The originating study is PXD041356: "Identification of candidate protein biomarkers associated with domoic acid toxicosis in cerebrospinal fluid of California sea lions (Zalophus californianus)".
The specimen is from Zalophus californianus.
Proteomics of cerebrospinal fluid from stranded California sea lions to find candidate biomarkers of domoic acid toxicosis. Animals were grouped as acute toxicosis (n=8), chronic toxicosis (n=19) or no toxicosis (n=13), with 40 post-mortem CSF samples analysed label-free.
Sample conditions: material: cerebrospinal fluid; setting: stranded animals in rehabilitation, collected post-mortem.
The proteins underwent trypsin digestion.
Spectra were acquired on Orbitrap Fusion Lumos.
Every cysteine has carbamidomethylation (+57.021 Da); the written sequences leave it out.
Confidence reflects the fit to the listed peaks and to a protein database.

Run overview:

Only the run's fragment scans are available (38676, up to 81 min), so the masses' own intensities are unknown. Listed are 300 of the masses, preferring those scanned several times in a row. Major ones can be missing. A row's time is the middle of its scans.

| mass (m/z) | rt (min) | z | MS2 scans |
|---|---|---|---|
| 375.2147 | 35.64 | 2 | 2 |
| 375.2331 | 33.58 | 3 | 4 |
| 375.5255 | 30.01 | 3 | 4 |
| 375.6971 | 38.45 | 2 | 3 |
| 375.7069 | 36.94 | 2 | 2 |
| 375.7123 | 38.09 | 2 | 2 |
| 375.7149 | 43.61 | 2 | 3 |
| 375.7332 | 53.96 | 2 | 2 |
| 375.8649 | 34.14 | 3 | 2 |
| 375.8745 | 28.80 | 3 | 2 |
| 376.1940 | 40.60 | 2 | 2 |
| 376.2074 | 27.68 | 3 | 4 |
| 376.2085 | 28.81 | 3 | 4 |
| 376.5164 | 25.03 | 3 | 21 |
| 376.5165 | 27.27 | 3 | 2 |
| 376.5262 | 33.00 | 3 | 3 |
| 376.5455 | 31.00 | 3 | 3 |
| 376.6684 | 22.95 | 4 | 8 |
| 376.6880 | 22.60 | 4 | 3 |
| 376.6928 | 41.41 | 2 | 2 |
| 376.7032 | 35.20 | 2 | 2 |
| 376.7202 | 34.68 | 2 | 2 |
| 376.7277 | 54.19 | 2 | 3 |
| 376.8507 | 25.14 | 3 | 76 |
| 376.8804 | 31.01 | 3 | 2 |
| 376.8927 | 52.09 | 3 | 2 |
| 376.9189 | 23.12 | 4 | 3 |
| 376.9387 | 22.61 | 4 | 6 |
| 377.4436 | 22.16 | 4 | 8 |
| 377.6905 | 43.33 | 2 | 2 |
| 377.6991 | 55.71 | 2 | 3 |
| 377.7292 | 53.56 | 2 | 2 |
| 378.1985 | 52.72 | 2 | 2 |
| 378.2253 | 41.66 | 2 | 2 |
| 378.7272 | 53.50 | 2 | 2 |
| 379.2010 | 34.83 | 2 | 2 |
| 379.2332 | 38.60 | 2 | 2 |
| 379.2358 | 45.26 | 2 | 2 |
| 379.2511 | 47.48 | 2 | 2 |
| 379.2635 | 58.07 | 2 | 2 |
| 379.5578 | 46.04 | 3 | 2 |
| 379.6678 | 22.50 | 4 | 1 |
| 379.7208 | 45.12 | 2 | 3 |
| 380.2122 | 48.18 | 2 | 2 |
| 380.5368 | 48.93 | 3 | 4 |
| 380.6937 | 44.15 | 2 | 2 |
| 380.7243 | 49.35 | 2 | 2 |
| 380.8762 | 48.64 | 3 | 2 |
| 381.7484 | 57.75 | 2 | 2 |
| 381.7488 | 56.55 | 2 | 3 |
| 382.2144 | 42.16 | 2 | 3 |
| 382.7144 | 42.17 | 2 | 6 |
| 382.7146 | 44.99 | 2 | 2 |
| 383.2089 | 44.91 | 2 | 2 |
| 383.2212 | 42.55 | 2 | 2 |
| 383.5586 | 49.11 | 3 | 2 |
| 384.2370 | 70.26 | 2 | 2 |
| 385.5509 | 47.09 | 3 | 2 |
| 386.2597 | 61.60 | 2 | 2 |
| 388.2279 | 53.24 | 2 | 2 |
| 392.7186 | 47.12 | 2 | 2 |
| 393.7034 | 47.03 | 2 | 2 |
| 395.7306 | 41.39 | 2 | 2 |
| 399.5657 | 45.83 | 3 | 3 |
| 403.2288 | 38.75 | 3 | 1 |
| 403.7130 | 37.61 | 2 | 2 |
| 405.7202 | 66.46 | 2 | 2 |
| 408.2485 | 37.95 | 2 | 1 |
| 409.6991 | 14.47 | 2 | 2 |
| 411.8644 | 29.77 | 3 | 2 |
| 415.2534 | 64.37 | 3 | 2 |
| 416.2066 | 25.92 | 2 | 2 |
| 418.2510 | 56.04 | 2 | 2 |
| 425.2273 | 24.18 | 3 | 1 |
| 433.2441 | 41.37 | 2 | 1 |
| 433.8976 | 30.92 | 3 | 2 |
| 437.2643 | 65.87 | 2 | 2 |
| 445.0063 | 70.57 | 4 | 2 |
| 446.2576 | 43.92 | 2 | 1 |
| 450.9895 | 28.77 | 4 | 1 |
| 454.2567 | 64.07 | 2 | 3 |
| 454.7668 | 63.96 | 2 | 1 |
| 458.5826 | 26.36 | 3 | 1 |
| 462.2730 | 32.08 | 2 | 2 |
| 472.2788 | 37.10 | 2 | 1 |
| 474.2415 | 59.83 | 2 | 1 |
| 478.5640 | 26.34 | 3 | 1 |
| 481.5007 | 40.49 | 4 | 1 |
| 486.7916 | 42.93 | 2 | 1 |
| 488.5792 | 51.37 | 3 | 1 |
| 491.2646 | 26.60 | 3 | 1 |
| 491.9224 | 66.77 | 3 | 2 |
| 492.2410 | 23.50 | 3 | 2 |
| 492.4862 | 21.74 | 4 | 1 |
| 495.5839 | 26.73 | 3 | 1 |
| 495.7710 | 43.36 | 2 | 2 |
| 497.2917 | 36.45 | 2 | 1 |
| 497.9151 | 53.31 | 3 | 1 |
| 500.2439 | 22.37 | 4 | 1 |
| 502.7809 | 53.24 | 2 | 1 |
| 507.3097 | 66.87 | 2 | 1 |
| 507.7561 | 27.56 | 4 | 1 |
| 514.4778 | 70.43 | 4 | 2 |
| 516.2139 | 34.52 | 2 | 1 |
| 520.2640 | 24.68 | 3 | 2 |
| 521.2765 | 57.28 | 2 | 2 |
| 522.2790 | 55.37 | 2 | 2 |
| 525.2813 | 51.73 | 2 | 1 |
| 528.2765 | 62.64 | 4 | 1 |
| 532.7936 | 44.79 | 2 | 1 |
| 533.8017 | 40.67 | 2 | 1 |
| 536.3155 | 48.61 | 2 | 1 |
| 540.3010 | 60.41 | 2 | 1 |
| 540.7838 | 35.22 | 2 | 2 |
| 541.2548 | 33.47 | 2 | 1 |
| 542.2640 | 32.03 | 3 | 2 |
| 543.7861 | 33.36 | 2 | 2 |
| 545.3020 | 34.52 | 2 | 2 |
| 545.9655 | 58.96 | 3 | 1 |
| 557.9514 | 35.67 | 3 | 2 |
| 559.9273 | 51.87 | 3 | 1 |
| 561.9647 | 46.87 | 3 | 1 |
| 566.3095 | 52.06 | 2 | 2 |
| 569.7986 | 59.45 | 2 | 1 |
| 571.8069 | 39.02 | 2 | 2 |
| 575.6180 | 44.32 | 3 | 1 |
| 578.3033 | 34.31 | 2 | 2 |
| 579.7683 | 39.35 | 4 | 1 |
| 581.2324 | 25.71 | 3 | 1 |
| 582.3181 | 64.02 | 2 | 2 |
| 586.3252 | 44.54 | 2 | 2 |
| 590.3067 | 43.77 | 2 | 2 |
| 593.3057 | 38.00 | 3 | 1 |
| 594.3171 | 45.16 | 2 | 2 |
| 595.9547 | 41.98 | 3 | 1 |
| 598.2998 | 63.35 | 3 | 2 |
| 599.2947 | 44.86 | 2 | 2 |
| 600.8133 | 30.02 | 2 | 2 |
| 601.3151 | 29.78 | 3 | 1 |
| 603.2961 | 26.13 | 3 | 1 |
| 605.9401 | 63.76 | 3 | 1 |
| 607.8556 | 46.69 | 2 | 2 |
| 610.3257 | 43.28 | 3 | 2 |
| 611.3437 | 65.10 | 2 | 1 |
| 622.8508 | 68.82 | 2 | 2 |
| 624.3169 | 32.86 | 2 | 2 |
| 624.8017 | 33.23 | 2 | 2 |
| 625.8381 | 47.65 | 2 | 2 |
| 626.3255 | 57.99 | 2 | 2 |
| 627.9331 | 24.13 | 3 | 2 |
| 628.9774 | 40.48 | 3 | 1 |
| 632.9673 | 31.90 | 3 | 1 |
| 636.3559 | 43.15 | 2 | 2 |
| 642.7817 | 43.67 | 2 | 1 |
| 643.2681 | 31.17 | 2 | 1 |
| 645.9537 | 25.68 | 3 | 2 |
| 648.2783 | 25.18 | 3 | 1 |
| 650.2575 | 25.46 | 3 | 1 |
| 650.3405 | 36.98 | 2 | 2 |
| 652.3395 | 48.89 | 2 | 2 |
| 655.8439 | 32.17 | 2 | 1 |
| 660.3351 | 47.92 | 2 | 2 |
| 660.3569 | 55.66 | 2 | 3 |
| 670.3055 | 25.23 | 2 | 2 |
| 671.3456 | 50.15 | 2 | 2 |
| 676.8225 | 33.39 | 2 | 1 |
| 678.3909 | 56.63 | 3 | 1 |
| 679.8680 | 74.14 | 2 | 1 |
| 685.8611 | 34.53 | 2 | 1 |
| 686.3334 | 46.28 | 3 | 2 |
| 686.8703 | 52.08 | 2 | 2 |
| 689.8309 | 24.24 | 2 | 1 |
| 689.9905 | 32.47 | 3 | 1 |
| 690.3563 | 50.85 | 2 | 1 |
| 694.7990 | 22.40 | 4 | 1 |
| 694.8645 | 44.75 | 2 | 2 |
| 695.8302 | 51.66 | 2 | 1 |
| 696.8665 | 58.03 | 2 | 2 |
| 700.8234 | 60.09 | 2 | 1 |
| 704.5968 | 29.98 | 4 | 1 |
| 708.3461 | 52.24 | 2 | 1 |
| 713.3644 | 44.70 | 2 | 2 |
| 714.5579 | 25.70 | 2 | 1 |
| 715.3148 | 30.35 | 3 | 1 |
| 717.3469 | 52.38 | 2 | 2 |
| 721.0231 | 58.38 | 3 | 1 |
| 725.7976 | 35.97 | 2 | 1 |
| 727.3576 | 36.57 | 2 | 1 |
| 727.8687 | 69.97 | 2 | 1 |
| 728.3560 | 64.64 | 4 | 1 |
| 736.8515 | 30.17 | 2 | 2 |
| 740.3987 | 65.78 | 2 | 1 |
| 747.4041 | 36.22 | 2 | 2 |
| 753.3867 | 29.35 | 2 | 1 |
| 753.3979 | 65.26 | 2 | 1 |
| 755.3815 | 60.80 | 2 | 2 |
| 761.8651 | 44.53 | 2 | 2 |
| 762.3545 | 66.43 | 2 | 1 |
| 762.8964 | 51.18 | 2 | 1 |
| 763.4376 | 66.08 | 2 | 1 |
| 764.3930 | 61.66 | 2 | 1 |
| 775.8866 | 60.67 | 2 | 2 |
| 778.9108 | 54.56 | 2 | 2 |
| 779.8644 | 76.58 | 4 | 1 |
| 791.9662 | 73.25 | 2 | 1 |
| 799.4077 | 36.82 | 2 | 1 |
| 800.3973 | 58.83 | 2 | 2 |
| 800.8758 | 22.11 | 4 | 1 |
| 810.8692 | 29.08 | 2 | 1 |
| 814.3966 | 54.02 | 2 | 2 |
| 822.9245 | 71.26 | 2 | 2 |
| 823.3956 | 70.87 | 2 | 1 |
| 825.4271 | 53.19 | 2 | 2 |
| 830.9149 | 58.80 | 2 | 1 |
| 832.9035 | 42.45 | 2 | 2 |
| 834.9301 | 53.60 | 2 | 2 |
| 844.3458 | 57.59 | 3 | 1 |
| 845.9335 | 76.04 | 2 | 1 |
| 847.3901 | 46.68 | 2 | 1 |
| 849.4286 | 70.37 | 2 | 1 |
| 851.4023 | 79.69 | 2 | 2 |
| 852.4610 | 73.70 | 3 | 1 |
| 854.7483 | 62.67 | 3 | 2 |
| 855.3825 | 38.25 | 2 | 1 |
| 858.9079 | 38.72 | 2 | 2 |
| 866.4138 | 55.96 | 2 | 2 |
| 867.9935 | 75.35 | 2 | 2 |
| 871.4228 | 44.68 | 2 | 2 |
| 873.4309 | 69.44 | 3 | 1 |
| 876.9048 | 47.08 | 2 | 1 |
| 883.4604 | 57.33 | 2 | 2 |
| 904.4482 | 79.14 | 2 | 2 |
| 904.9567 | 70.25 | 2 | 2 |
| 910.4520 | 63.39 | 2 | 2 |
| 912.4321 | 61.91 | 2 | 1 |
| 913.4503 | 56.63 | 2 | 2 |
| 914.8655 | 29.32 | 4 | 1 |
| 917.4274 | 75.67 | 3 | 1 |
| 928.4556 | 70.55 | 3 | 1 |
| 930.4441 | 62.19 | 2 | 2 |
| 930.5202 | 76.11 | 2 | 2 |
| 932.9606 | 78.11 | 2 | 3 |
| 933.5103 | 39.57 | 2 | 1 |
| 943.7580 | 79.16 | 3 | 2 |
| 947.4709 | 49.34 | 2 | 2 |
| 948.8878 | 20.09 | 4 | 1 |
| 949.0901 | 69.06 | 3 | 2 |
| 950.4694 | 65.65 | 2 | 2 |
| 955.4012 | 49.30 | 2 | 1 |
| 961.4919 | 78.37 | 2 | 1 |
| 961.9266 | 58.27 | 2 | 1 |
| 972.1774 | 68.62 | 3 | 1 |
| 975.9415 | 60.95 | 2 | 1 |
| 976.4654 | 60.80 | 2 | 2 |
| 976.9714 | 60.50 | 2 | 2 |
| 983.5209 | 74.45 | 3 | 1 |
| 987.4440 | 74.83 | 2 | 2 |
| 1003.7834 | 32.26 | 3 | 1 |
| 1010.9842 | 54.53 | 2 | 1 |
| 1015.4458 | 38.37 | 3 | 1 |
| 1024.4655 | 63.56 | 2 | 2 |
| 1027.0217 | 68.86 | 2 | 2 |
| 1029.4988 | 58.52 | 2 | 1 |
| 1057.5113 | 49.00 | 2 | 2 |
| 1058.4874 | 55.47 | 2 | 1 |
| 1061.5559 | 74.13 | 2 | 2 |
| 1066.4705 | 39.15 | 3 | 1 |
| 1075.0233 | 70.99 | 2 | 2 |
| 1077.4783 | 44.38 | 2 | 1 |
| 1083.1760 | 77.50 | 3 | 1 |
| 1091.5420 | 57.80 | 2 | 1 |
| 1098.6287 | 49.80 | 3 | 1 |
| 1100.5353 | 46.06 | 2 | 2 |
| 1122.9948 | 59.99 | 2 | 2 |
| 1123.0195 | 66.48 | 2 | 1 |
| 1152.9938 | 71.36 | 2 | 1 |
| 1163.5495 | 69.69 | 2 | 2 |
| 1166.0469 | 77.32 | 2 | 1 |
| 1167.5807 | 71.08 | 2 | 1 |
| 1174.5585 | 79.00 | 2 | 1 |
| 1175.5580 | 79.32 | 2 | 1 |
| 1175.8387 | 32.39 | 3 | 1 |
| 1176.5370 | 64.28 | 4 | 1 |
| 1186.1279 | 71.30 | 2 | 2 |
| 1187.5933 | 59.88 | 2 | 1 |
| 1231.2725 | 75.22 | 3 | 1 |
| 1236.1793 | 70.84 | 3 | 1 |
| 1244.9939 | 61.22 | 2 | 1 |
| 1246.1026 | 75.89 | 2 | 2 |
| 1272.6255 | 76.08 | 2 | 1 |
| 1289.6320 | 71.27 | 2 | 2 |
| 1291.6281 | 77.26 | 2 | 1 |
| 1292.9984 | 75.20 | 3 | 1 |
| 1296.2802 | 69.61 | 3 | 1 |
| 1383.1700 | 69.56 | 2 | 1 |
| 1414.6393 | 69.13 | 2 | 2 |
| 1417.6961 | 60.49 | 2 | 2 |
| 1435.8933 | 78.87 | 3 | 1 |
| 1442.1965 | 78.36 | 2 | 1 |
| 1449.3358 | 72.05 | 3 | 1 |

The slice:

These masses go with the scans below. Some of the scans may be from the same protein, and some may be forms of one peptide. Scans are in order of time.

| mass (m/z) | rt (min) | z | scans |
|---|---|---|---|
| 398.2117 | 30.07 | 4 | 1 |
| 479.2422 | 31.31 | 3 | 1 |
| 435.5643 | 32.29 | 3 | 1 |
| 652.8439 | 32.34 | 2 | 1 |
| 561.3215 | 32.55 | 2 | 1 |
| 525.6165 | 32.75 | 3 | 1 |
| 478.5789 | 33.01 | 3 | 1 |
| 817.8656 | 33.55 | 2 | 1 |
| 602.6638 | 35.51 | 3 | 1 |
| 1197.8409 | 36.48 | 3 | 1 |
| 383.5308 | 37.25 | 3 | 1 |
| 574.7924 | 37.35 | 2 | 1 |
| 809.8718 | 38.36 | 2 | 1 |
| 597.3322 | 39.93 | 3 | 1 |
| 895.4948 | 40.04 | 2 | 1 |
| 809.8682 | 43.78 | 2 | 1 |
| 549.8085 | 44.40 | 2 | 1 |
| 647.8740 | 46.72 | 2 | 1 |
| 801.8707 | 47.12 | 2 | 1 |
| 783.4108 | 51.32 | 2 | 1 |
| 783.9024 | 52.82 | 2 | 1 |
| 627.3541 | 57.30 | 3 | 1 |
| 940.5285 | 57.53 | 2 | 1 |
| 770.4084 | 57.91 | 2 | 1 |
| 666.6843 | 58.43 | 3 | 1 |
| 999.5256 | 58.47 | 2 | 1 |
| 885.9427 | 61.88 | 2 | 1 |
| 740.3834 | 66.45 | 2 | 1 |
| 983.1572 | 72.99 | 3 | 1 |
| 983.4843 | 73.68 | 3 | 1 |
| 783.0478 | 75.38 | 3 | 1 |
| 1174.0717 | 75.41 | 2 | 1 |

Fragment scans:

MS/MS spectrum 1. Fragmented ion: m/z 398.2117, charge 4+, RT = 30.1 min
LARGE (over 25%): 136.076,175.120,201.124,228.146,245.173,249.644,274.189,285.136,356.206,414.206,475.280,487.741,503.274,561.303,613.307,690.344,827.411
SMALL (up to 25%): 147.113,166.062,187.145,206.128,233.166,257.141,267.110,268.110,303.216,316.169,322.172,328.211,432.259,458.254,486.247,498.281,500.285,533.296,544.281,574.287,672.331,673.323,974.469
Peptide: RAQFIFHEEKER
Est. probability: 99%
From: Complement C3 (C3, A0A6J2C6Z1)
Assigned peaks: 175.120 [y1]; 432.259 [y3]; 561.303 [y4]; 690.344 [y5]; 827.411 [y6]; 414.206 [y6++]; 974.469 [y7]; 487.741 [y7++]; 544.281 [y8++]; 228.146 [b2]; 356.206 [b3]; 503.274 [b4]; 672.331 [y5-H2O]; 673.323 [y5-NH3]; 486.247 [b4-NH3]; 328.211 [a3]; 475.280 [a4]; 257.141 [int. FH-CO]; 267.110 [int. HE]; 285.136 [int. FH]

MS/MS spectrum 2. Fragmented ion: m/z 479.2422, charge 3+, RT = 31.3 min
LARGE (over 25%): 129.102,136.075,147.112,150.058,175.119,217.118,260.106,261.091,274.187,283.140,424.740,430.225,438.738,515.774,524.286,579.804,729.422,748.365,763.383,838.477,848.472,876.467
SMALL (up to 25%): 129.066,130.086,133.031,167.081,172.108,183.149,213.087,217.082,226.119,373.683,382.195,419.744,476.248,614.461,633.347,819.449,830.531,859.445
Peptide: KDERPHLPGQQM
Est. probability: 90%
From: Complement C3 (C3, A0A6J2C6Z1)
Assigned peaks: 150.058 [y1]; 763.383 [b6]; 382.195 [b6++]; 876.467 [b7]; 438.738 [b7++]; 515.774 [b9++]; 579.804 [b10++]; 260.106 [y2-H2O]; 261.091 [y2-NH3]; 226.119 [b2-H2O]; 373.683 [b6-NH3++]; 859.445 [b7-NH3]; 430.225 [b7-NH3++]; 848.472 [a7]; 283.140 [int. PGQ]

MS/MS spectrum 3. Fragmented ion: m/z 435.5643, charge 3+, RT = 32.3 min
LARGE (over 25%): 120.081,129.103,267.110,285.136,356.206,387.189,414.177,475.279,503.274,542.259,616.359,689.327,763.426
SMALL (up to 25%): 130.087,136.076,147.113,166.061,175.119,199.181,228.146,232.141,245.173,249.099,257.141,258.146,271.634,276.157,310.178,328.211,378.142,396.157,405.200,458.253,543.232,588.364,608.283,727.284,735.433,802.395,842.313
Relative to scan 1, the neutral mass is about 285.15 Da lighter. The peaks in common include that scan's b2, b3 and b4. Moved by the same mass, divided by the ion's charge: scan 1's y3 to 147.113 (y1 here), y4 to 276.157 (y2 here), y5 to 405.200 (y3 here), y6 to 542.259 (y4 here), y6++ to 271.634 (y4++ here).
Peptide: RAQFIFHEEK
Est. probability: 99%
From: Complement C3 (C3, A0A6J2C6Z1)
Assigned peaks: 147.113 [y1]; 276.157 [y2]; 405.200 [y3]; 542.259 [y4]; 271.634 [y4++]; 689.327 [y5]; 228.146 [b2]; 356.206 [b3]; 503.274 [b4]; 616.359 [b5]; 763.426 [b6]; 129.103 [y1-H2O]; 130.087 [y1-NH3]; 258.146 [y2-H2O]; 387.189 [y3-H2O]; 328.211 [a3]; 475.279 [a4]; 588.364 [a5]; 735.433 [a6]; 249.099 [int. HE-H2O]; 257.141 [int. FH-CO]; 267.110 [int. HE]; 285.136 [int. FH]; 414.177 [int. FHE]; 120.081 [F immonium]

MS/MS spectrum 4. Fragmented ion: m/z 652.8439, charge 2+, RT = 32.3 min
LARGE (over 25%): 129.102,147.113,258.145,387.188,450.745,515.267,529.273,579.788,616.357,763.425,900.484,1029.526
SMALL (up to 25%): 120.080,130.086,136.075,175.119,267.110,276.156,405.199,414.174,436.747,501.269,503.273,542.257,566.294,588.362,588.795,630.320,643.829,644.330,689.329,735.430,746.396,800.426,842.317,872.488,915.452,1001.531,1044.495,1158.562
The same neutral mass as scan 3, at another charge and at about the same time. Shared peaks include that scan's b4, b5, b6, y1, y2, y3, y4 and y5.
Peptide: RAQFIFHEEK
Est. probability: 99%
From: Complement C3 (C3, A0A6J2C6Z1)
Assigned peaks: 147.113 [y1]; 276.156 [y2]; 405.199 [y3]; 542.257 [y4]; 689.329 [y5]; 503.273 [b4]; 616.357 [b5]; 763.425 [b6]; 900.484 [b7]; 450.745 [b7++]; 1029.526 [b8]; 515.267 [b8++]; 1158.562 [b9]; 579.788 [b9++]; 129.102 [y1-H2O]; 130.086 [y1-NH3]; 258.145 [y2-H2O]; 387.188 [y3-H2O]; 746.396 [b6-NH3]; 588.362 [a5]; 735.430 [a6]; 872.488 [a7]; 1001.531 [a8]; 644.330 [precursor-NH3++]; 267.110 [int. HE]; 120.080 [F immonium]
Probably mixed in: M[+15.9949]NEDGLTPEQR/2 at m/z 653.29, with 175.119 [y1]; 529.273 [y4]; 630.320 [y5]; 800.426 [y7]; 915.452 [y8]; 1044.495 [y9]

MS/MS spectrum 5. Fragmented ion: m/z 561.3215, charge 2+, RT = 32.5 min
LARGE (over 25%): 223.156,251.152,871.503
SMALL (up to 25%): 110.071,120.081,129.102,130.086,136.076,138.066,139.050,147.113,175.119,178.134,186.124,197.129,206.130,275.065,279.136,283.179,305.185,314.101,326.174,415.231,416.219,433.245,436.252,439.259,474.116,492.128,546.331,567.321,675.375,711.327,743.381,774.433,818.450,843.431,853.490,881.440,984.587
Peptide: HIPVEIQGTK
Est. probability: 99%
From: Complement C3 (C3, A0A6J2C6Z1)
Assigned peaks: 147.113 [y1]; 305.185 [y3]; 433.245 [y4]; 546.331 [y5]; 675.375 [y6]; 774.433 [y7]; 871.503 [y8]; 436.252 [y8++]; 984.587 [y9]; 251.152 [b2]; 129.102 [y1-H2O]; 130.086 [y1-NH3]; 415.231 [y4-H2O]; 416.219 [y4-NH3]; 853.490 [y8-H2O]; 223.156 [a2]; 197.129 [int. PV]; 326.174 [int. PVE]; 439.259 [int. IPVE]; 567.321 [int. PVEIQ]; 110.071 [H immonium]

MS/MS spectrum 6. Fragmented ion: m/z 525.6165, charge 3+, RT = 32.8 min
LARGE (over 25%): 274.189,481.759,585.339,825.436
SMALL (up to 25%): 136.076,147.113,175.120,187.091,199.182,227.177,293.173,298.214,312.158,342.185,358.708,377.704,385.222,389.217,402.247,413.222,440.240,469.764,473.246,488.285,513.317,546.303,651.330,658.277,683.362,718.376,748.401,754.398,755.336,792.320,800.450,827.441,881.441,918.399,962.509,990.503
Peptide: RLDKEGQYPVDVR
Est. probability: 99%
From: Complement C3 (C3, A0A6J2C6Z1)
Assigned peaks: 175.120 [y1]; 274.189 [y2]; 389.217 [y3]; 488.285 [y4]; 585.339 [y5]; 293.173 [y5++]; 748.401 [y6]; 385.222 [b3]; 513.317 [b4]; 827.441 [b7]; 990.503 [b8]; 651.330 [b11++]; 962.509 [a8]; 312.158 [int. PVD]; 136.076 [Y immonium]

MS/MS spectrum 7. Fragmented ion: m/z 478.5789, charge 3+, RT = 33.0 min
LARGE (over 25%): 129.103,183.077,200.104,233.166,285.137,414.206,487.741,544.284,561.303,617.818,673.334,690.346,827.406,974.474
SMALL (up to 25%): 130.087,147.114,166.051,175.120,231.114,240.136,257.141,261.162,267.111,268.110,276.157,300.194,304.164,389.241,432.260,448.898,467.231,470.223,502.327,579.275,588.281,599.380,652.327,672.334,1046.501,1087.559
Relative to scan 1, the neutral mass is about 156.10 Da lighter. Shared peaks include that scan's y3, y4, y5, y6, y6++, y7, y7++ and y8++. Shifted by that mass: scan 1's b3 to 200.104 (b2 here).
Peptide: AQFIFHEEKER
Est. probability: 99%
From: Complement C3 (C3, A0A6J2C6Z1)
Assigned peaks: 175.120 [y1]; 304.164 [y2]; 432.260 [y3]; 561.303 [y4]; 690.346 [y5]; 827.406 [y6]; 414.206 [y6++]; 974.474 [y7]; 487.741 [y7++]; 1087.559 [y8]; 544.284 [y8++]; 617.818 [y9++]; 200.104 [b2]; 672.334 [y5-H2O]; 673.334 [y10-NH3++]; 183.077 [b2-NH3]; 233.166 [int. FI-CO]; 257.141 [int. FH-CO]; 261.162 [int. FI]; 267.111 [int. HE]; 285.137 [int. FH]

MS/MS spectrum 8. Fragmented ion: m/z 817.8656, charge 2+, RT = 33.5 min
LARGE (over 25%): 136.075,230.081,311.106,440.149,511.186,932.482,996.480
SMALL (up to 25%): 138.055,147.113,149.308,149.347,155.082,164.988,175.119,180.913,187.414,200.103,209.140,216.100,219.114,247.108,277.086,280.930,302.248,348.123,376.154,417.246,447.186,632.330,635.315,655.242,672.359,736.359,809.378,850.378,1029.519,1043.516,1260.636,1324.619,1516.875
Peptide: YM[+15.9949]EAQPYTAM[+15.9949]GNVK
Est. probability: 99%
From: Complement C3 (C3, A0A6J2C6Z1)
Assigned peaks: 147.113 [y1]; 417.246 [y4]; 635.315 [y6]; 736.359 [y7]; 996.480 [y9]; 1324.619 [y12]; 311.106 [b2]; 440.149 [b3]; 511.186 [b4]; 932.482 [y9-CH4SO]; 247.108 [b2-CH4SO]; 447.186 [b4-CH4SO]; 348.123 [int. M[+15.9949]EA]; 136.075 [Y immonium]

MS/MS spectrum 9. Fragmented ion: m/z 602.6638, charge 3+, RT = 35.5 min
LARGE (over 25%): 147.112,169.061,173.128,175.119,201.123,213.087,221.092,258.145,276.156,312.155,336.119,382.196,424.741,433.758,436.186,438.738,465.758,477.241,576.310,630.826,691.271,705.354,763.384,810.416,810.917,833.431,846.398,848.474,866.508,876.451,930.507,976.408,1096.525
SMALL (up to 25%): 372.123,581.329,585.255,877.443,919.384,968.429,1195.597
Compared with scan 2, the neutral mass is about 370.26 Da heavier. Shared peaks include that scan's b6, b6++ and b7++.
Peptide: KDERPHLPGQQM[+15.9949]ILK
Est. probability: 60%
From: Complement C3 (C3, A0A6J2C6Z1), if the peptide is right
Assigned peaks: 147.112 [y1]; 930.507 [y8]; 465.758 [y8++]; 763.384 [b6]; 382.196 [b6++]; 438.738 [b7++]; 866.508 [y8-CH4SO]; 433.758 [y8-CH4SO++]; 581.329 [precursor-CH4SO+++]

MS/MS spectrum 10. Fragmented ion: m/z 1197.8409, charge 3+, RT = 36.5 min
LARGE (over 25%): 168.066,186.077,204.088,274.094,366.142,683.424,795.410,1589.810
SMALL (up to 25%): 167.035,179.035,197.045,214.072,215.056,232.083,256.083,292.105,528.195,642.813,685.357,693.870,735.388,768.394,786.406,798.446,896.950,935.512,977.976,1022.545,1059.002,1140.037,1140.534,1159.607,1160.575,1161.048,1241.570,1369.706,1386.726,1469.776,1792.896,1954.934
Peptide: LN[+2204.7724]HSHDGPLGLAR
Est. probability: 90%
From: Complement C3 (C3, A0A6J2C6Z1)
Assigned peaks: 683.424 [y7]; 798.446 [y8]; 935.512 [y9]; 1022.545 [y10]; 1159.607 [y11]; 168.066 [HexNAc-2H2O]; 186.077 [HexNAc-H2O]; 204.088 [HexNAc]; 274.094 [NeuAc-H2O]; 292.105 [NeuAc]; 366.142 [HexHexNAc]; 528.195 [Hex2HexNAc]; 693.870 [Y0++]; 795.410 [Y1++]; 896.950 [Y2++]; 977.976 [Y3++]; 1059.002 [Y4++]; 1140.037 [Y5++]; 1386.726 [Y0]; 1589.810 [Y1]; 1792.896 [Y2]; 1954.934 [Y3]; 1140.534 [Y5++ 13C]

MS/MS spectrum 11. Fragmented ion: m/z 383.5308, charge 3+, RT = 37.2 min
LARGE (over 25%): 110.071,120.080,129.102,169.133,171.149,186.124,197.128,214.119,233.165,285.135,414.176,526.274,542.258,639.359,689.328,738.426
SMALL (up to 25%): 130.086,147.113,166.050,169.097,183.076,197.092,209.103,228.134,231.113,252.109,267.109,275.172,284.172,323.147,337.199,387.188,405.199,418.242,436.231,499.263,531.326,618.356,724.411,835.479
Against scan 3, this peptide measures about 156.10 Da lighter. Shared peaks include that scan's y1, y3, y4 and y5.
Peptide: AQFIFHEEK
Est. probability: 99%
From: Complement C3 (C3, A0A6J2C6Z1)
Assigned peaks: 147.113 [y1]; 405.199 [y3]; 542.258 [y4]; 689.328 [y5]; 129.102 [y1-H2O]; 130.086 [y1-NH3]; 387.188 [y3-H2O]; 183.076 [b2-NH3]; 414.176 [int. FHE]; 110.071 [H immonium]; 120.080 [F immonium]
Probably mixed in: VNVPVIGGHAGK/3 at m/z 383.23, with 214.119 [b2]; 275.172 [y3]; 526.274 [y6]; 639.359 [y7]; 738.426 [y8]; 835.479 [y9]

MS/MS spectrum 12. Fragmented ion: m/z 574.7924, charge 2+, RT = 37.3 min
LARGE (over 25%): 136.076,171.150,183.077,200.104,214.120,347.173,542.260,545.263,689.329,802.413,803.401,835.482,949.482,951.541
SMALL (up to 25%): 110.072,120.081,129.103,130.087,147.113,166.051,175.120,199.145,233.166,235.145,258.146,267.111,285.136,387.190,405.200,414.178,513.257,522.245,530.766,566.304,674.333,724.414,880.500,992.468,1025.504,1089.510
Same neutral mass as scan 11, at another charge and at about the same time. Shared peaks include that scan's y1, y3, y4 and y5.
Peptide: AQFIFHEEK
Est. probability: 99%
From: Complement C3 (C3, A0A6J2C6Z1)
Assigned peaks: 147.113 [y1]; 405.200 [y3]; 542.260 [y4]; 689.329 [y5]; 802.413 [y6]; 949.482 [y7]; 200.104 [b2]; 347.173 [b3]; 129.103 [y1-H2O]; 130.087 [y1-NH3]; 258.146 [y2-H2O]; 387.190 [y3-H2O]; 530.766 [y8-NH3++]; 183.077 [b2-NH3]; 267.111 [int. HE]; 285.136 [int. FH]; 414.178 [int. FHE]; 110.072 [H immonium]; 120.081 [F immonium]

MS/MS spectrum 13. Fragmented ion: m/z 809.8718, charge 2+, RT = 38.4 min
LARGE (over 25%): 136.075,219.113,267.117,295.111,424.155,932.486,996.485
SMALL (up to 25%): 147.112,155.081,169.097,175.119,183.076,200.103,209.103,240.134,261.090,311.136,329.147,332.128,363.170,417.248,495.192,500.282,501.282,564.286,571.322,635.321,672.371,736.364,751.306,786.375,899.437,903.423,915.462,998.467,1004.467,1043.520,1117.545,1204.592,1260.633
Against scan 8, the neutral mass is about 15.99 Da lighter. Shared peaks include scan 8's y1, y4, y6, y7 and y9. Shifted by that mass: scan 8's b2 to 295.111, b3 to 424.155, b4 to 495.192.
Peptide: YMEAQPYTAM[+15.9949]GNVK
Est. probability: 99%
From: Complement C3 (C3, A0A6J2C6Z1)
Assigned peaks: 147.112 [y1]; 417.248 [y4]; 564.286 [y5]; 635.321 [y6]; 736.364 [y7]; 899.437 [y8]; 996.485 [y9]; 295.111 [b2]; 424.155 [b3]; 495.192 [b4]; 500.282 [y5-CH4SO]; 571.322 [y6-CH4SO]; 672.371 [y7-CH4SO]; 932.486 [y9-CH4SO]; 1260.633 [y12-CH4SO]; 267.117 [a2]; 200.103 [int. AQ]; 261.090 [int. ME]; 311.136 [int. EAQ-H2O]; 329.147 [int. EAQ]; 332.128 [int. MEA]; 136.075 [Y immonium]

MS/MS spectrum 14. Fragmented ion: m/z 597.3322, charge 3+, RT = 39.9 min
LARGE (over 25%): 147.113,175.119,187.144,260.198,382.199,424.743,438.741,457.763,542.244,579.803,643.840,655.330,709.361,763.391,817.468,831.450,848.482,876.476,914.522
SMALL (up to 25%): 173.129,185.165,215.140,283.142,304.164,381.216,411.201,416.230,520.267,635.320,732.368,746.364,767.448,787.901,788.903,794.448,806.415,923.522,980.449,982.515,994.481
Against scan 2, this peptide measures about 354.27 Da heavier. The peaks in common include scan 2's b6, b6++, b7, b7++ and b10++.
Peptide: KDERPHLPGQQMILK
Est. probability: 99%
From: Complement C3 (C3, A0A6J2C6Z1)
Assigned peaks: 147.113 [y1]; 260.198 [y2]; 187.144 [y3++]; 817.468 [y7]; 914.522 [y8]; 457.763 [y8++]; 831.450 [y14++]; 763.391 [b6]; 382.199 [b6++]; 876.476 [b7]; 438.741 [b7++]; 579.803 [b10++]; 643.840 [b11++]; 709.361 [b12++]; 746.364 [b6-NH3]; 635.320 [b11-NH3++]; 848.482 [a7]; 283.142 [int. PGQ]; 411.201 [int. PGQQ]; 520.267 [int. ERPH]; 542.244 [int. PGQQM]; 655.330 [int. PGQQMI]

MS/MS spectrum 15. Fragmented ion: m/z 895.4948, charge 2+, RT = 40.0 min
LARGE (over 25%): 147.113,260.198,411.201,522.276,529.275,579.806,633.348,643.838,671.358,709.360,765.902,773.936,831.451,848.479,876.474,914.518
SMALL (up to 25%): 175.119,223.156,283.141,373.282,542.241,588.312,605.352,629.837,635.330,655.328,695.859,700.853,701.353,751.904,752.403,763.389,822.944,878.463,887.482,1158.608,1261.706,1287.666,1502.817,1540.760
Same neutral mass as scan 14, at another charge and at about the same time. The peaks in common include scan 14's b7, b10++, b11++, b12++, y1, y2, y8 and y14++.
Peptide: KDERPHLPGQQMILK
Est. probability: 99%
From: Complement C3 (C3, A0A6J2C6Z1)
Assigned peaks: 147.113 [y1]; 260.198 [y2]; 373.282 [y3]; 914.518 [y8]; 1261.706 [y11]; 773.936 [y13++]; 831.451 [y14++]; 529.275 [b4]; 763.389 [b6]; 876.474 [b7]; 1158.608 [b10]; 579.806 [b10++]; 643.838 [b11++]; 709.360 [b12++]; 765.902 [b13++]; 822.944 [y14-NH3++]; 635.330 [b11-NH3++]; 700.853 [b12-NH3++]; 848.479 [a7]; 283.141 [int. PGQ]; 411.201 [int. PGQQ]; 542.241 [int. PGQQM]; 655.328 [int. PGQQMI]; 701.353 [b12-NH3++ 13C]

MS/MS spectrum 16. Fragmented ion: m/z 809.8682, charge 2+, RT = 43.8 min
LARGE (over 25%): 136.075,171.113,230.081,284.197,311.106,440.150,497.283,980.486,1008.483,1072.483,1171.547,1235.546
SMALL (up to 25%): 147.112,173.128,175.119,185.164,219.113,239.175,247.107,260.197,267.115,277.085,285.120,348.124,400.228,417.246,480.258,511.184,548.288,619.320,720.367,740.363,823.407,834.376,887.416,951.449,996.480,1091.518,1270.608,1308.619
Relative to scan 8, this peptide measures about 15.99 Da lighter. Recurring here: scan 8's b2, b3, b4, y1 and y4. Moved by the same mass: that scan's y6 to 619.320, y7 to 720.367, y9 to 980.486, y12 to 1308.619.
Peptide: YM[+15.9949]EAQPYTAMGNVK
Est. probability: 99%
From: Complement C3 (C3, A0A6J2C6Z1)
Assigned peaks: 147.112 [y1]; 417.246 [y4]; 548.288 [y5]; 619.320 [y6]; 720.367 [y7]; 980.486 [y9]; 1308.619 [y12]; 311.106 [b2]; 440.150 [b3]; 511.184 [b4]; 1091.518 [y10-NH3]; 247.107 [b2-CH4SO]; 348.124 [int. M[+15.9949]EA]; 136.075 [Y immonium]
Probably mixed in: VALVYGQM[+15.9949]NEPPGAR/2 at m/z 809.41, with 171.113 [b2]; 175.119 [y1]; 284.197 [b3]; 400.228 [y4]; 497.283 [y5]; 740.363 [y7]; 1072.483 [y10]; 1235.546 [y11]

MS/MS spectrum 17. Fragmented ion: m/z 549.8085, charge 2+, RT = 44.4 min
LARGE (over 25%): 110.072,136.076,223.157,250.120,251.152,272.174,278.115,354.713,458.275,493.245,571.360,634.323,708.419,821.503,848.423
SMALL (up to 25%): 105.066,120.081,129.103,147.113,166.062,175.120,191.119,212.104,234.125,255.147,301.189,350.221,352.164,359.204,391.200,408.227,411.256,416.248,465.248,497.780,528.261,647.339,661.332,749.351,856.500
Peptide: NYLHLSVPR
Est. probability: 99%
From: Complement C3 (C3, A0A6J2C6Z1)
Assigned peaks: 175.120 [y1]; 272.174 [y2]; 458.275 [y4]; 571.360 [y5]; 708.419 [y6]; 354.713 [y6++]; 821.503 [y7]; 411.256 [y7++]; 278.115 [b2]; 391.200 [b3]; 528.261 [b4]; 255.147 [y2-NH3]; 250.120 [a2]; 110.072 [H immonium]; 136.076 [Y immonium]
Probably mixed in: LHVDPENFK/2 at m/z 549.78, with 147.113 [y1]; 251.152 [b2]; 350.221 [b3]; 408.227 [y3]; 465.248 [b4]; 634.323 [y5]; 749.351 [y6]; 848.423 [y7]

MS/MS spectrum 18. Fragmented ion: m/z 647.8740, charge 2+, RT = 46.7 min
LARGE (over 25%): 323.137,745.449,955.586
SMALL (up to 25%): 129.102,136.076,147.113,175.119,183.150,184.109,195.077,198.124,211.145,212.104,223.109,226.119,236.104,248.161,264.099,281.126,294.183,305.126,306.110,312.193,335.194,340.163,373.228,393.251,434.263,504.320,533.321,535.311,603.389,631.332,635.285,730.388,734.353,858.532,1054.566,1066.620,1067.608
Peptide: NPQPLPITVSTK
Est. probability: 99%
From: Complement C3 (C3, A0A6J2C6Z1)
Assigned peaks: 147.113 [y1]; 248.161 [y2]; 335.194 [y3]; 434.263 [y4]; 535.311 [y5]; 745.449 [y7]; 373.228 [y7++]; 858.532 [y8]; 955.586 [y9]; 212.104 [b2]; 340.163 [b3]; 129.102 [y1-H2O]; 1066.620 [y10-NH3]; 533.321 [y10-H2O++]; 195.077 [b2-NH3]; 323.137 [b3-NH3]; 184.109 [a2]; 183.150 [int. PL-CO]; 198.124 [int. PQ-CO]; 211.145 [int. PL]; 226.119 [int. PQ]; 294.183 [int. PIT-H2O]; 312.193 [int. PIT]

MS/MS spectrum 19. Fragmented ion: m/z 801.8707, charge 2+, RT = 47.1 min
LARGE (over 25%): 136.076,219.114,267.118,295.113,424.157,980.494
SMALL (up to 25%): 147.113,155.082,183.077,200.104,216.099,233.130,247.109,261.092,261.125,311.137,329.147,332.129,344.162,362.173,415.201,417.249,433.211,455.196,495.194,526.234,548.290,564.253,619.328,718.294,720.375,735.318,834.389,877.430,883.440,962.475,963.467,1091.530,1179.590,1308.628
Compared with scan 16, the neutral mass is about 15.99 Da lighter. The peaks in common include scan 16's y1, y4, y5, y6, y7, y9 and y12. Shifted by that mass: that scan's b2 to 295.113, b3 to 424.157, b4 to 495.194.
Peptide: YMEAQPYTAMGNVK
Est. probability: 99%
From: Complement C3 (C3, A0A6J2C6Z1)
Assigned peaks: 147.113 [y1]; 417.249 [y4]; 548.290 [y5]; 619.328 [y6]; 720.375 [y7]; 883.440 [y8]; 980.494 [y9]; 1179.590 [y11]; 1308.628 [y12]; 295.113 [b2]; 424.157 [b3]; 495.194 [b4]; 962.475 [y9-H2O]; 963.467 [y9-NH3]; 1091.530 [y10-NH3]; 267.118 [a2]; 200.104 [int. AQ]; 233.130 [int. PY-CO]; 261.092 [int. ME]; 261.125 [int. PY]; 311.137 [int. EAQ-H2O]; 329.147 [int. EAQ]; 332.129 [int. MEA]; 344.162 [int. PYT-H2O]; 362.173 [int. PYT]; 433.211 [int. PYTA]; 564.253 [int. PYTAM]; 136.076 [Y immonium]

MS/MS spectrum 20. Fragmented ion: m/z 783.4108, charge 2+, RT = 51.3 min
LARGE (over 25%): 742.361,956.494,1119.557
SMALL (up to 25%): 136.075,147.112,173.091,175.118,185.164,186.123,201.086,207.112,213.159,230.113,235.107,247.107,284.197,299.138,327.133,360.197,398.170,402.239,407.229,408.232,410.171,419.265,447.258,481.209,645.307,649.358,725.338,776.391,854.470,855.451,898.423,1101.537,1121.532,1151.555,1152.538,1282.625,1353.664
Peptide: LVAYYTLPGNNGQR
Est. probability: 99%
From: Complement C3 (C3, A0A6J2C6Z1)
Assigned peaks: 175.118 [y1]; 360.197 [y3]; 645.307 [y6]; 742.361 [y7]; 855.451 [y8]; 956.494 [y9]; 1119.557 [y10]; 1282.625 [y11]; 1353.664 [y12]; 213.159 [b2]; 284.197 [b3]; 447.258 [b4]; 725.338 [y7-NH3]; 1101.537 [y10-H2O]; 185.164 [a2]; 419.265 [a4]; 207.112 [int. AY-CO]; 235.107 [int. AY]; 299.138 [int. YY-CO]; 327.133 [int. YY]; 398.170 [int. AYY]; 136.075 [Y immonium]

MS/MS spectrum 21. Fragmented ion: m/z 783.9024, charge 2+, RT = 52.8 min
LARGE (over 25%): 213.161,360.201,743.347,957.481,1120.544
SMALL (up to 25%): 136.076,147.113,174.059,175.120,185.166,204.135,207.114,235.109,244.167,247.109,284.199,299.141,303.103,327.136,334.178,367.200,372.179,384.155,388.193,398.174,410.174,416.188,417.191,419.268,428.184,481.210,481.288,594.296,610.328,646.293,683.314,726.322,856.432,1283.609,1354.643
Compared with scan 20, the neutral mass is about 0.98 Da heavier. Recurring here: that scan's b2, b3, y1 and y3. Moved by the same mass: scan 20's y6 to 646.293, y7 to 743.347, y8 to 856.432, y9 to 957.481, y10 to 1120.544.
Peptide: LVAYYTLPGNN[+0.9840]GQR
Est. probability: 95%
From: Complement C3 (C3, A0A6J2C6Z1)
Assigned peaks: 175.120 [y1]; 360.201 [y3]; 646.293 [y6]; 743.347 [y7]; 372.179 [y7++]; 856.432 [y8]; 957.481 [y9]; 1120.544 [y10]; 1283.609 [y11]; 1354.643 [y12]; 213.161 [b2]; 284.199 [b3]; 610.328 [b5]; 726.322 [y7-NH3]; 185.166 [a2]; 207.114 [int. AY-CO]; 235.109 [int. AY]; 299.141 [int. YY-CO]; 327.136 [int. YY]; 334.178 [int. VAY]; 384.155 [int. PGNN[+0.9840]]; 398.174 [int. AYY]; 410.174 [int. YYT-H2O]; 428.184 [int. YYT]; 136.076 [Y immonium]

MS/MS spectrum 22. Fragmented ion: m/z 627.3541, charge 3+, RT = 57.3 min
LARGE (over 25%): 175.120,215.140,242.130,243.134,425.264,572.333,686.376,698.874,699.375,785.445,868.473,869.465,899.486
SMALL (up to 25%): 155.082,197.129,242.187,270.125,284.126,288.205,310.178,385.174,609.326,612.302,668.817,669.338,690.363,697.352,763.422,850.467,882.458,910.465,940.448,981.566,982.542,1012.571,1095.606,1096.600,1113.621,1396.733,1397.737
Peptide: LELKPGETLNVNFHLR
Est. probability: 99%
From: Complement C3 (C3, A0A6J2C6Z1)
Assigned peaks: 175.120 [y1]; 288.205 [y2]; 425.264 [y3]; 572.333 [y4]; 686.376 [y5]; 785.445 [y6]; 899.486 [y7]; 1012.571 [y8]; 1113.621 [y9]; 1396.733 [y12]; 698.874 [y12++]; 243.134 [b2]; 868.473 [b8]; 981.566 [b9]; 1095.606 [b10]; 882.458 [y7-NH3]; 1096.600 [y9-NH3]; 690.363 [y12-NH3++]; 850.467 [b8-H2O]; 215.140 [a2]; 155.082 [int. PG]; 242.187 [int. LK]; 284.126 [int. PGE]; 385.174 [int. PGET]; 612.302 [int. PGETLN]; 699.375 [y12++ 13C]; 1397.737 [y12 13C]

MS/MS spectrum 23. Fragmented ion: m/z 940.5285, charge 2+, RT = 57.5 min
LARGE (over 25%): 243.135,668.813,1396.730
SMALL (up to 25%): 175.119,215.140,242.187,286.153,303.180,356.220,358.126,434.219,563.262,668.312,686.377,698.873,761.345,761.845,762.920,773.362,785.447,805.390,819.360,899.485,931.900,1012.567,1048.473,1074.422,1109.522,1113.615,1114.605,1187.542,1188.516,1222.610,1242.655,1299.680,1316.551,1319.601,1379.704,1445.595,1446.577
Same neutral mass as scan 22, in a different charge state and at about the same time. Shared peaks include that scan's y1, y5, y6, y7, y8, y9, y12 and y12++.
Peptide: LELKPGETLNVNFHLR
Est. probability: 99%
From: Complement C3 (C3, A0A6J2C6Z1)
Assigned peaks: 175.119 [y1]; 686.377 [y5]; 785.447 [y6]; 899.485 [y7]; 1012.567 [y8]; 1113.615 [y9]; 1242.655 [y10]; 1299.680 [y11]; 1396.730 [y12]; 698.873 [y12++]; 762.920 [y13++]; 243.135 [b2]; 356.220 [b3]; 1379.704 [y12-NH3]; 215.140 [a2]; 242.187 [int. LK]

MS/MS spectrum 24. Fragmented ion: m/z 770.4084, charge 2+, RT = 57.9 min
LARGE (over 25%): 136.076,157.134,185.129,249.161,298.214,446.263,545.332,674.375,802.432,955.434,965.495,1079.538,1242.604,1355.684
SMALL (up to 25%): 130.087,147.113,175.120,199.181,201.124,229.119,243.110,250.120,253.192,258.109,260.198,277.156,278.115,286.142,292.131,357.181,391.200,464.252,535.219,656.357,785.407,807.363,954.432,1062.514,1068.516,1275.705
Peptide: AILYNYQEVGELK
Est. probability: 99%
From: Complement C3 (C3, A0A6J2C6Z1)
Assigned peaks: 147.113 [y1]; 260.198 [y2]; 446.263 [y4]; 545.332 [y5]; 674.375 [y6]; 802.432 [y7]; 965.495 [y8]; 1079.538 [y9]; 1242.604 [y10]; 1355.684 [y11]; 185.129 [b2]; 298.214 [b3]; 130.087 [y1-NH3]; 656.357 [y6-H2O]; 785.407 [y7-NH3]; 1062.514 [y9-NH3]; 157.134 [a2]; 201.124 [int. EV-CO]; 229.119 [int. EV]; 249.161 [int. LY-CO]; 250.120 [int. YN-CO]; 258.109 [int. QE]; 277.156 [int. LY]; 278.115 [int. YN]; 286.142 [int. EVG]; 292.131 [int. YQ]; 357.181 [int. QEV]; 391.200 [int. LYN]; 535.219 [int. NYQE]; 136.076 [Y immonium]

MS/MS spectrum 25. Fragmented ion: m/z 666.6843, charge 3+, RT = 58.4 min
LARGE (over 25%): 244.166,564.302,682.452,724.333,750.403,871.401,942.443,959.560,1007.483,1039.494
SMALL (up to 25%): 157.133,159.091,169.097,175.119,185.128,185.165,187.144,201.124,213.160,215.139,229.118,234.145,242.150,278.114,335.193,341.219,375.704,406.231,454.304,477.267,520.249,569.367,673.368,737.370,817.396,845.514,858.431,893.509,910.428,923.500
Peptide: VKVELLYNPAFCSAATSK
Est. probability: 99%
From: Complement C3 (C3, A0A6J2C6Z1)
Assigned peaks: 234.145 [y2]; 335.193 [y3]; 406.231 [y4]; 477.267 [y5]; 564.302 [y6]; 724.333 [y7]; 871.401 [y8]; 942.443 [y9]; 1039.494 [y10]; 520.249 [y10++]; 569.367 [b5]; 682.452 [b6]; 845.514 [b7]; 959.560 [b8]; 169.097 [int. PA]; 201.124 [int. VE-CO]; 229.118 [int. VE]; 278.114 [int. YN]

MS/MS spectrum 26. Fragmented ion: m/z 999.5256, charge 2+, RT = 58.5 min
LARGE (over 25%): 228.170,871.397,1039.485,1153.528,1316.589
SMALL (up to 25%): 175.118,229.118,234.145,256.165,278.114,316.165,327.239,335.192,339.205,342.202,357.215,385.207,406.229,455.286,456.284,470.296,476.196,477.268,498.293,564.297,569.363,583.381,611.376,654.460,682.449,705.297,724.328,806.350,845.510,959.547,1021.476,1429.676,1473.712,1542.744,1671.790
Same neutral mass as scan 25, in a different charge state and at about the same time. The peaks in common include scan 25's y2, y3, y4, y5, y6, y7, y8 and y10.
Peptide: VKVELLYNPAFCSAATSK
Est. probability: 99%
From: Complement C3 (C3, A0A6J2C6Z1)
Assigned peaks: 234.145 [y2]; 335.192 [y3]; 406.229 [y4]; 477.268 [y5]; 564.297 [y6]; 724.328 [y7]; 871.397 [y8]; 1039.485 [y10]; 1153.528 [y11]; 1316.589 [y12]; 1429.676 [y13]; 1542.744 [y14]; 1671.790 [y15]; 228.170 [b2]; 327.239 [b3]; 456.284 [b4]; 569.363 [b5]; 682.449 [b6]; 845.510 [b7]; 959.547 [b8]; 1021.476 [y10-H2O]; 229.118 [int. VE]; 278.114 [int. YN]; 316.165 [int. PAF]; 339.205 [int. KVE-H2O]; 342.202 [int. VEL]; 357.215 [int. KVE]; 455.286 [int. VELL]; 470.296 [int. KVEL]; 476.196 [int. PAFC]

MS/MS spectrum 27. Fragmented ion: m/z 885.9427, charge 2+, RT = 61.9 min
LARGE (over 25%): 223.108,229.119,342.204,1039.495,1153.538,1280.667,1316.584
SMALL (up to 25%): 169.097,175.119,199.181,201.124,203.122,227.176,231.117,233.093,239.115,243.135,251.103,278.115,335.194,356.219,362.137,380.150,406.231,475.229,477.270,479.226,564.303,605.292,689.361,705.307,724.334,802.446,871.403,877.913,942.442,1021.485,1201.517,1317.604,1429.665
Relative to scan 25, the neutral mass is about 227.16 Da lighter. The peaks in common include scan 25's y3, y4, y5, y6, y7, y8, y9 and y10. Moved by the same mass: that scan's b5 to 342.204 (b3 here).
Peptide: VELLYNPAFCSAATSK
Est. probability: 99%
From: Complement C3 (C3, A0A6J2C6Z1)
Assigned peaks: 335.194 [y3]; 406.231 [y4]; 477.270 [y5]; 564.303 [y6]; 724.334 [y7]; 871.403 [y8]; 942.442 [y9]; 1039.495 [y10]; 1153.538 [y11]; 229.119 [b2]; 342.204 [b3]; 1021.485 [y10-H2O]; 201.124 [a2]; 169.097 [int. PA]; 199.181 [int. LL-CO]; 227.176 [int. LL]; 243.135 [int. EL]; 278.115 [int. YN]; 356.219 [int. ELL]

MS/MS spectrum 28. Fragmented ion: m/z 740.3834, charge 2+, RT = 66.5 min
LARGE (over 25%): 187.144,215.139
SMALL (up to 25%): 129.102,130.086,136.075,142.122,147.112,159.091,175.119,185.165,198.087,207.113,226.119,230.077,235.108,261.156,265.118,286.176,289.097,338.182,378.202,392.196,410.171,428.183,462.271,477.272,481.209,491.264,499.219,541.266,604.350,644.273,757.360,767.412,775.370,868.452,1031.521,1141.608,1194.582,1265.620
Peptide: TIAYYTYLVMNK
Est. probability: 99%
From: Complement C3 (C3, A0A6J2C6Z1)
Assigned peaks: 147.112 [y1]; 261.156 [y2]; 392.196 [y3]; 491.264 [y4]; 604.350 [y5]; 767.412 [y6]; 868.452 [y7]; 1031.521 [y8]; 1194.582 [y9]; 1265.620 [y10]; 215.139 [b2]; 286.176 [b3]; 129.102 [y1-H2O]; 130.086 [y1-NH3]; 187.144 [a2]; 207.113 [int. AY-CO]; 235.108 [int. AY]; 265.118 [int. YT]; 378.202 [int. TYL]; 410.171 [int. YYT-H2O]; 428.183 [int. YYT]; 477.272 [int. TYLV]; 499.219 [int. AYYT]; 541.266 [int. YTYL]; 136.075 [Y immonium]

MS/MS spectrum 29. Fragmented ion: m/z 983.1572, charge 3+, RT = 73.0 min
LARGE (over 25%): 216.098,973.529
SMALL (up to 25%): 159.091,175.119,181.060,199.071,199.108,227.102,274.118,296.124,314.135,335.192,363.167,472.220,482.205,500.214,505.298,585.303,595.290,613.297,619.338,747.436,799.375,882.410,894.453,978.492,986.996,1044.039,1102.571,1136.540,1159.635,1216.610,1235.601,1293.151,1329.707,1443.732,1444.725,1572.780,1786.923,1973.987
Peptide: SQFPESWLWTIENLNEPEKNGISTK
Est. probability: 99%
From: Complement C3 (C3, A0A6J2C6Z1)
Assigned peaks: 335.192 [y3]; 505.298 [y5]; 619.338 [y6]; 747.436 [y7]; 973.529 [y9]; 1102.571 [y10]; 1216.610 [y11]; 1329.707 [y12]; 1443.732 [y13]; 1572.780 [y14]; 1786.923 [y16]; 986.996 [y17++]; 1293.151 [y22++]; 216.098 [b2]; 363.167 [b3]; 159.091 [y3-H2O++]; 978.492 [y17-NH3++]; 1235.601 [y21-H2O++]; 199.071 [b2-NH3]; 199.108 [int. PE-CO]; 227.102 [int. PE]; 274.118 [int. SW]; 296.124 [int. PES-H2O]; 314.135 [int. PES]; 500.214 [int. PESW]; 613.297 [int. PESWL]; 799.375 [int. PESWLW]; 1444.725 [y13 13C]

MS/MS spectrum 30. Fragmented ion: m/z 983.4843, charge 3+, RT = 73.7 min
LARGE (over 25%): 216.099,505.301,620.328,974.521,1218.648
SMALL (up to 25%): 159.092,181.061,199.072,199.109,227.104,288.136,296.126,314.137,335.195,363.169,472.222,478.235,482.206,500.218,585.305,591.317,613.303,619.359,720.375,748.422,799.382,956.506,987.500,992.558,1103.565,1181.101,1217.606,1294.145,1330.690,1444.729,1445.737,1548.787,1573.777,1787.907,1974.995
Compared with scan 29, the neutral mass is about 0.98 Da heavier. Recurring here: that scan's b2, b3, y3 and y5. Moved by the same mass: scan 29's y6 to 620.328, y7 to 748.422, y9 to 974.521, y10 to 1103.565, y11 to 1217.606.
Peptide: SQFPESWLWTIENLNEPEKN[+0.9840]GISTK
Est. probability: 99%
From: Complement C3 (C3, A0A6J2C6Z1)
Assigned peaks: 335.195 [y3]; 505.301 [y5]; 620.328 [y6]; 748.422 [y7]; 974.521 [y9]; 1103.565 [y10]; 1217.606 [y11]; 1330.690 [y12]; 1444.729 [y13]; 1573.777 [y14]; 1787.907 [y16]; 987.500 [y17++]; 216.099 [b2]; 363.169 [b3]; 956.506 [y9-H2O]; 199.072 [b2-NH3]; 199.109 [int. PE-CO]; 227.104 [int. PE]; 288.136 [int. WT]; 296.126 [int. PES-H2O]; 314.137 [int. PES]; 500.218 [int. PESW]; 613.303 [int. PESWL]; 799.382 [int. PESWLW]; 1445.737 [y13 13C]

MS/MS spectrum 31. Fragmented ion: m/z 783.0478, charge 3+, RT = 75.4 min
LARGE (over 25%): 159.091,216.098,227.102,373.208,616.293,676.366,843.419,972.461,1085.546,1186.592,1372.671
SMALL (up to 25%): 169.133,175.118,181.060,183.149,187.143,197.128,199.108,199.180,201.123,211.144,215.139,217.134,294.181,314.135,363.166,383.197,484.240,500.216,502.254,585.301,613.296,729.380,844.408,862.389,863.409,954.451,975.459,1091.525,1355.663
Relative to scan 29, this peptide measures about 600.33 Da lighter. Recurring here: scan 29's b2 and b3. Moved by the same mass: that scan's y9 to 373.208 (y3 here), y10 to 502.254 (y4 here), y11 to 616.293 (y5 here), y12 to 729.380 (y6 here), y13 to 843.419 (y7 here).
Peptide: SQFPESWLWTIENLNEPEK
Est. probability: 99%
From: Complement C3 (C3, A0A6J2C6Z1)
Assigned peaks: 373.208 [y3]; 502.254 [y4]; 616.293 [y5]; 729.380 [y6]; 843.419 [y7]; 972.461 [y8]; 1085.546 [y9]; 1186.592 [y10]; 1372.671 [y11]; 216.098 [b2]; 363.166 [b3]; 975.459 [b8]; 484.240 [y4-H2O]; 954.451 [y8-H2O]; 187.143 [int. TI-CO]; 197.128 [int. TI-H2O]; 199.108 [int. PE-CO]; 215.139 [int. TI]; 227.102 [int. PE]; 314.135 [int. PES]; 500.216 [int. PESW]; 613.296 [int. PESWL]; 159.091 [W immonium]

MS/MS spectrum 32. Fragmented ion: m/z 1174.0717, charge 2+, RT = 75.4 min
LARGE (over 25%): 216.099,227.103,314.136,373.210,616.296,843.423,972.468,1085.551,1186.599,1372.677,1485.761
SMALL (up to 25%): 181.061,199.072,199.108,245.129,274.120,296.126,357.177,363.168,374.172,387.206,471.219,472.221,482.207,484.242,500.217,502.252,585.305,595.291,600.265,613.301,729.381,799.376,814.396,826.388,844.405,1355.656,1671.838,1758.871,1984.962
The same neutral mass as scan 31, in a different charge state and at about the same time. Recurring here: scan 31's y4, y5, y6, y7, y8, y9, y10 and y11.
Peptide: SQFPESWLWTIENLNEPEK
Est. probability: 99%
From: Complement C3 (C3, A0A6J2C6Z1)
Assigned peaks: 373.210 [y3]; 502.252 [y4]; 616.296 [y5]; 729.381 [y6]; 843.423 [y7]; 972.468 [y8]; 1085.551 [y9]; 1186.599 [y10]; 1372.677 [y11]; 1485.761 [y12]; 1671.838 [y13]; 1758.871 [y14]; 1984.962 [y16]; 216.099 [b2]; 363.168 [b3]; 484.242 [y4-H2O]; 1355.656 [y11-NH3]; 199.072 [b2-NH3]; 199.108 [int. PE-CO]; 227.103 [int. PE]; 245.129 [int. FP]; 274.120 [int. SW]; 296.126 [int. PES-H2O]; 314.136 [int. PES]; 357.177 [int. IEN]; 374.172 [int. FPE]; 387.206 [int. SWL]; 471.219 [int. ENLN]; 500.217 [int. PESW]; 613.301 [int. PESWL]; 799.376 [int. PESWLW]

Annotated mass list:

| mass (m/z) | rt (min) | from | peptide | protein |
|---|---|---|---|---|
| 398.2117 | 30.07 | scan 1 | RAQFIFHEEKER | Complement C3 (A0A6J2C6Z1) |
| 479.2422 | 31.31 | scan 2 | KDERPHLPGQQM | Complement C3 (A0A6J2C6Z1) |
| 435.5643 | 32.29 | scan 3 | RAQFIFHEEK | Complement C3 (A0A6J2C6Z1) |
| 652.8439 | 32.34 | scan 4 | RAQFIFHEEK | Complement C3 (A0A6J2C6Z1) |
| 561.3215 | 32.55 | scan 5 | HIPVEIQGTK | Complement C3 (A0A6J2C6Z1) |
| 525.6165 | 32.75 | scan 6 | RLDKEGQYPVDVR | Complement C3 (A0A6J2C6Z1) |
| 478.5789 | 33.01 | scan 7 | AQFIFHEEKER | Complement C3 (A0A6J2C6Z1) |
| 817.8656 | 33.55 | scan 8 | YM[+15.9949]EAQPYTAM[+15.9949]GNVK | Complement C3 (A0A6J2C6Z1) |
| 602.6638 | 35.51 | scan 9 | KDERPHLPGQQM[+15.9949]ILK (uncertain) | Complement C3 (A0A6J2C6Z1), if the peptide is right |
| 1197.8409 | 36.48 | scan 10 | LN[+2204.7724]HSHDGPLGLAR | Complement C3 (A0A6J2C6Z1) |
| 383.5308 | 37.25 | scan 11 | AQFIFHEEK | Complement C3 (A0A6J2C6Z1) |
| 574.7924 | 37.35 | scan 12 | AQFIFHEEK | Complement C3 (A0A6J2C6Z1) |
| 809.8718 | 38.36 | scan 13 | YMEAQPYTAM[+15.9949]GNVK | Complement C3 (A0A6J2C6Z1) |
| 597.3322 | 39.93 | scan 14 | KDERPHLPGQQMILK | Complement C3 (A0A6J2C6Z1) |
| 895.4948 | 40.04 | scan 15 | KDERPHLPGQQMILK | Complement C3 (A0A6J2C6Z1) |
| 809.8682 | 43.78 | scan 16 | YM[+15.9949]EAQPYTAMGNVK | Complement C3 (A0A6J2C6Z1) |
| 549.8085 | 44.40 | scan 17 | NYLHLSVPR | Complement C3 (A0A6J2C6Z1) |
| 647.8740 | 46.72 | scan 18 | NPQPLPITVSTK | Complement C3 (A0A6J2C6Z1) |
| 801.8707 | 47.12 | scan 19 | YMEAQPYTAMGNVK | Complement C3 (A0A6J2C6Z1) |
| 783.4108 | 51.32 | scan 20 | LVAYYTLPGNNGQR | Complement C3 (A0A6J2C6Z1) |
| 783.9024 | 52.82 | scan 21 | LVAYYTLPGNN[+0.9840]GQR | Complement C3 (A0A6J2C6Z1) |
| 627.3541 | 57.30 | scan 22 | LELKPGETLNVNFHLR | Complement C3 (A0A6J2C6Z1) |
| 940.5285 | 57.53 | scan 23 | LELKPGETLNVNFHLR | Complement C3 (A0A6J2C6Z1) |
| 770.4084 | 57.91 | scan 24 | AILYNYQEVGELK | Complement C3 (A0A6J2C6Z1) |
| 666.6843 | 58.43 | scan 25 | VKVELLYNPAFCSAATSK | Complement C3 (A0A6J2C6Z1) |
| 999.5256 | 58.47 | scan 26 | VKVELLYNPAFCSAATSK | Complement C3 (A0A6J2C6Z1) |
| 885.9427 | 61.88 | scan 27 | VELLYNPAFCSAATSK | Complement C3 (A0A6J2C6Z1) |
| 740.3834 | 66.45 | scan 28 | TIAYYTYLVMNK | Complement C3 (A0A6J2C6Z1) |
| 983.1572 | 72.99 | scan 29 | SQFPESWLWTIENLNEPEKNGISTK | Complement C3 (A0A6J2C6Z1) |
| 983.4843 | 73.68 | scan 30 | SQFPESWLWTIENLNEPEKN[+0.9840]GISTK | Complement C3 (A0A6J2C6Z1) |
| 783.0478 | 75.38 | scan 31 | SQFPESWLWTIENLNEPEK | Complement C3 (A0A6J2C6Z1) |
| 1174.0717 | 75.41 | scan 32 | SQFPESWLWTIENLNEPEK | Complement C3 (A0A6J2C6Z1) |

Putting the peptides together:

- Scans 1, 2, 3, 4, 5, 6, 7, 8, 10, 11, 12, 13, 14, 15, 16, 17, 18, 19, 20, 21, 22, 23, 24, 25, 26, 27, 28, 29, 30, 31 and 32: 20 peptides of Complement C3 (C3, A0A6J2C6Z1). These scans cover residues 384-393, 413-424, 437-475, 483-494, 528-541, 567-581, 676-688, 707-718, 735-747, 764-788 and 848-878 of its 1661 residues. Scan 9 may belong here too.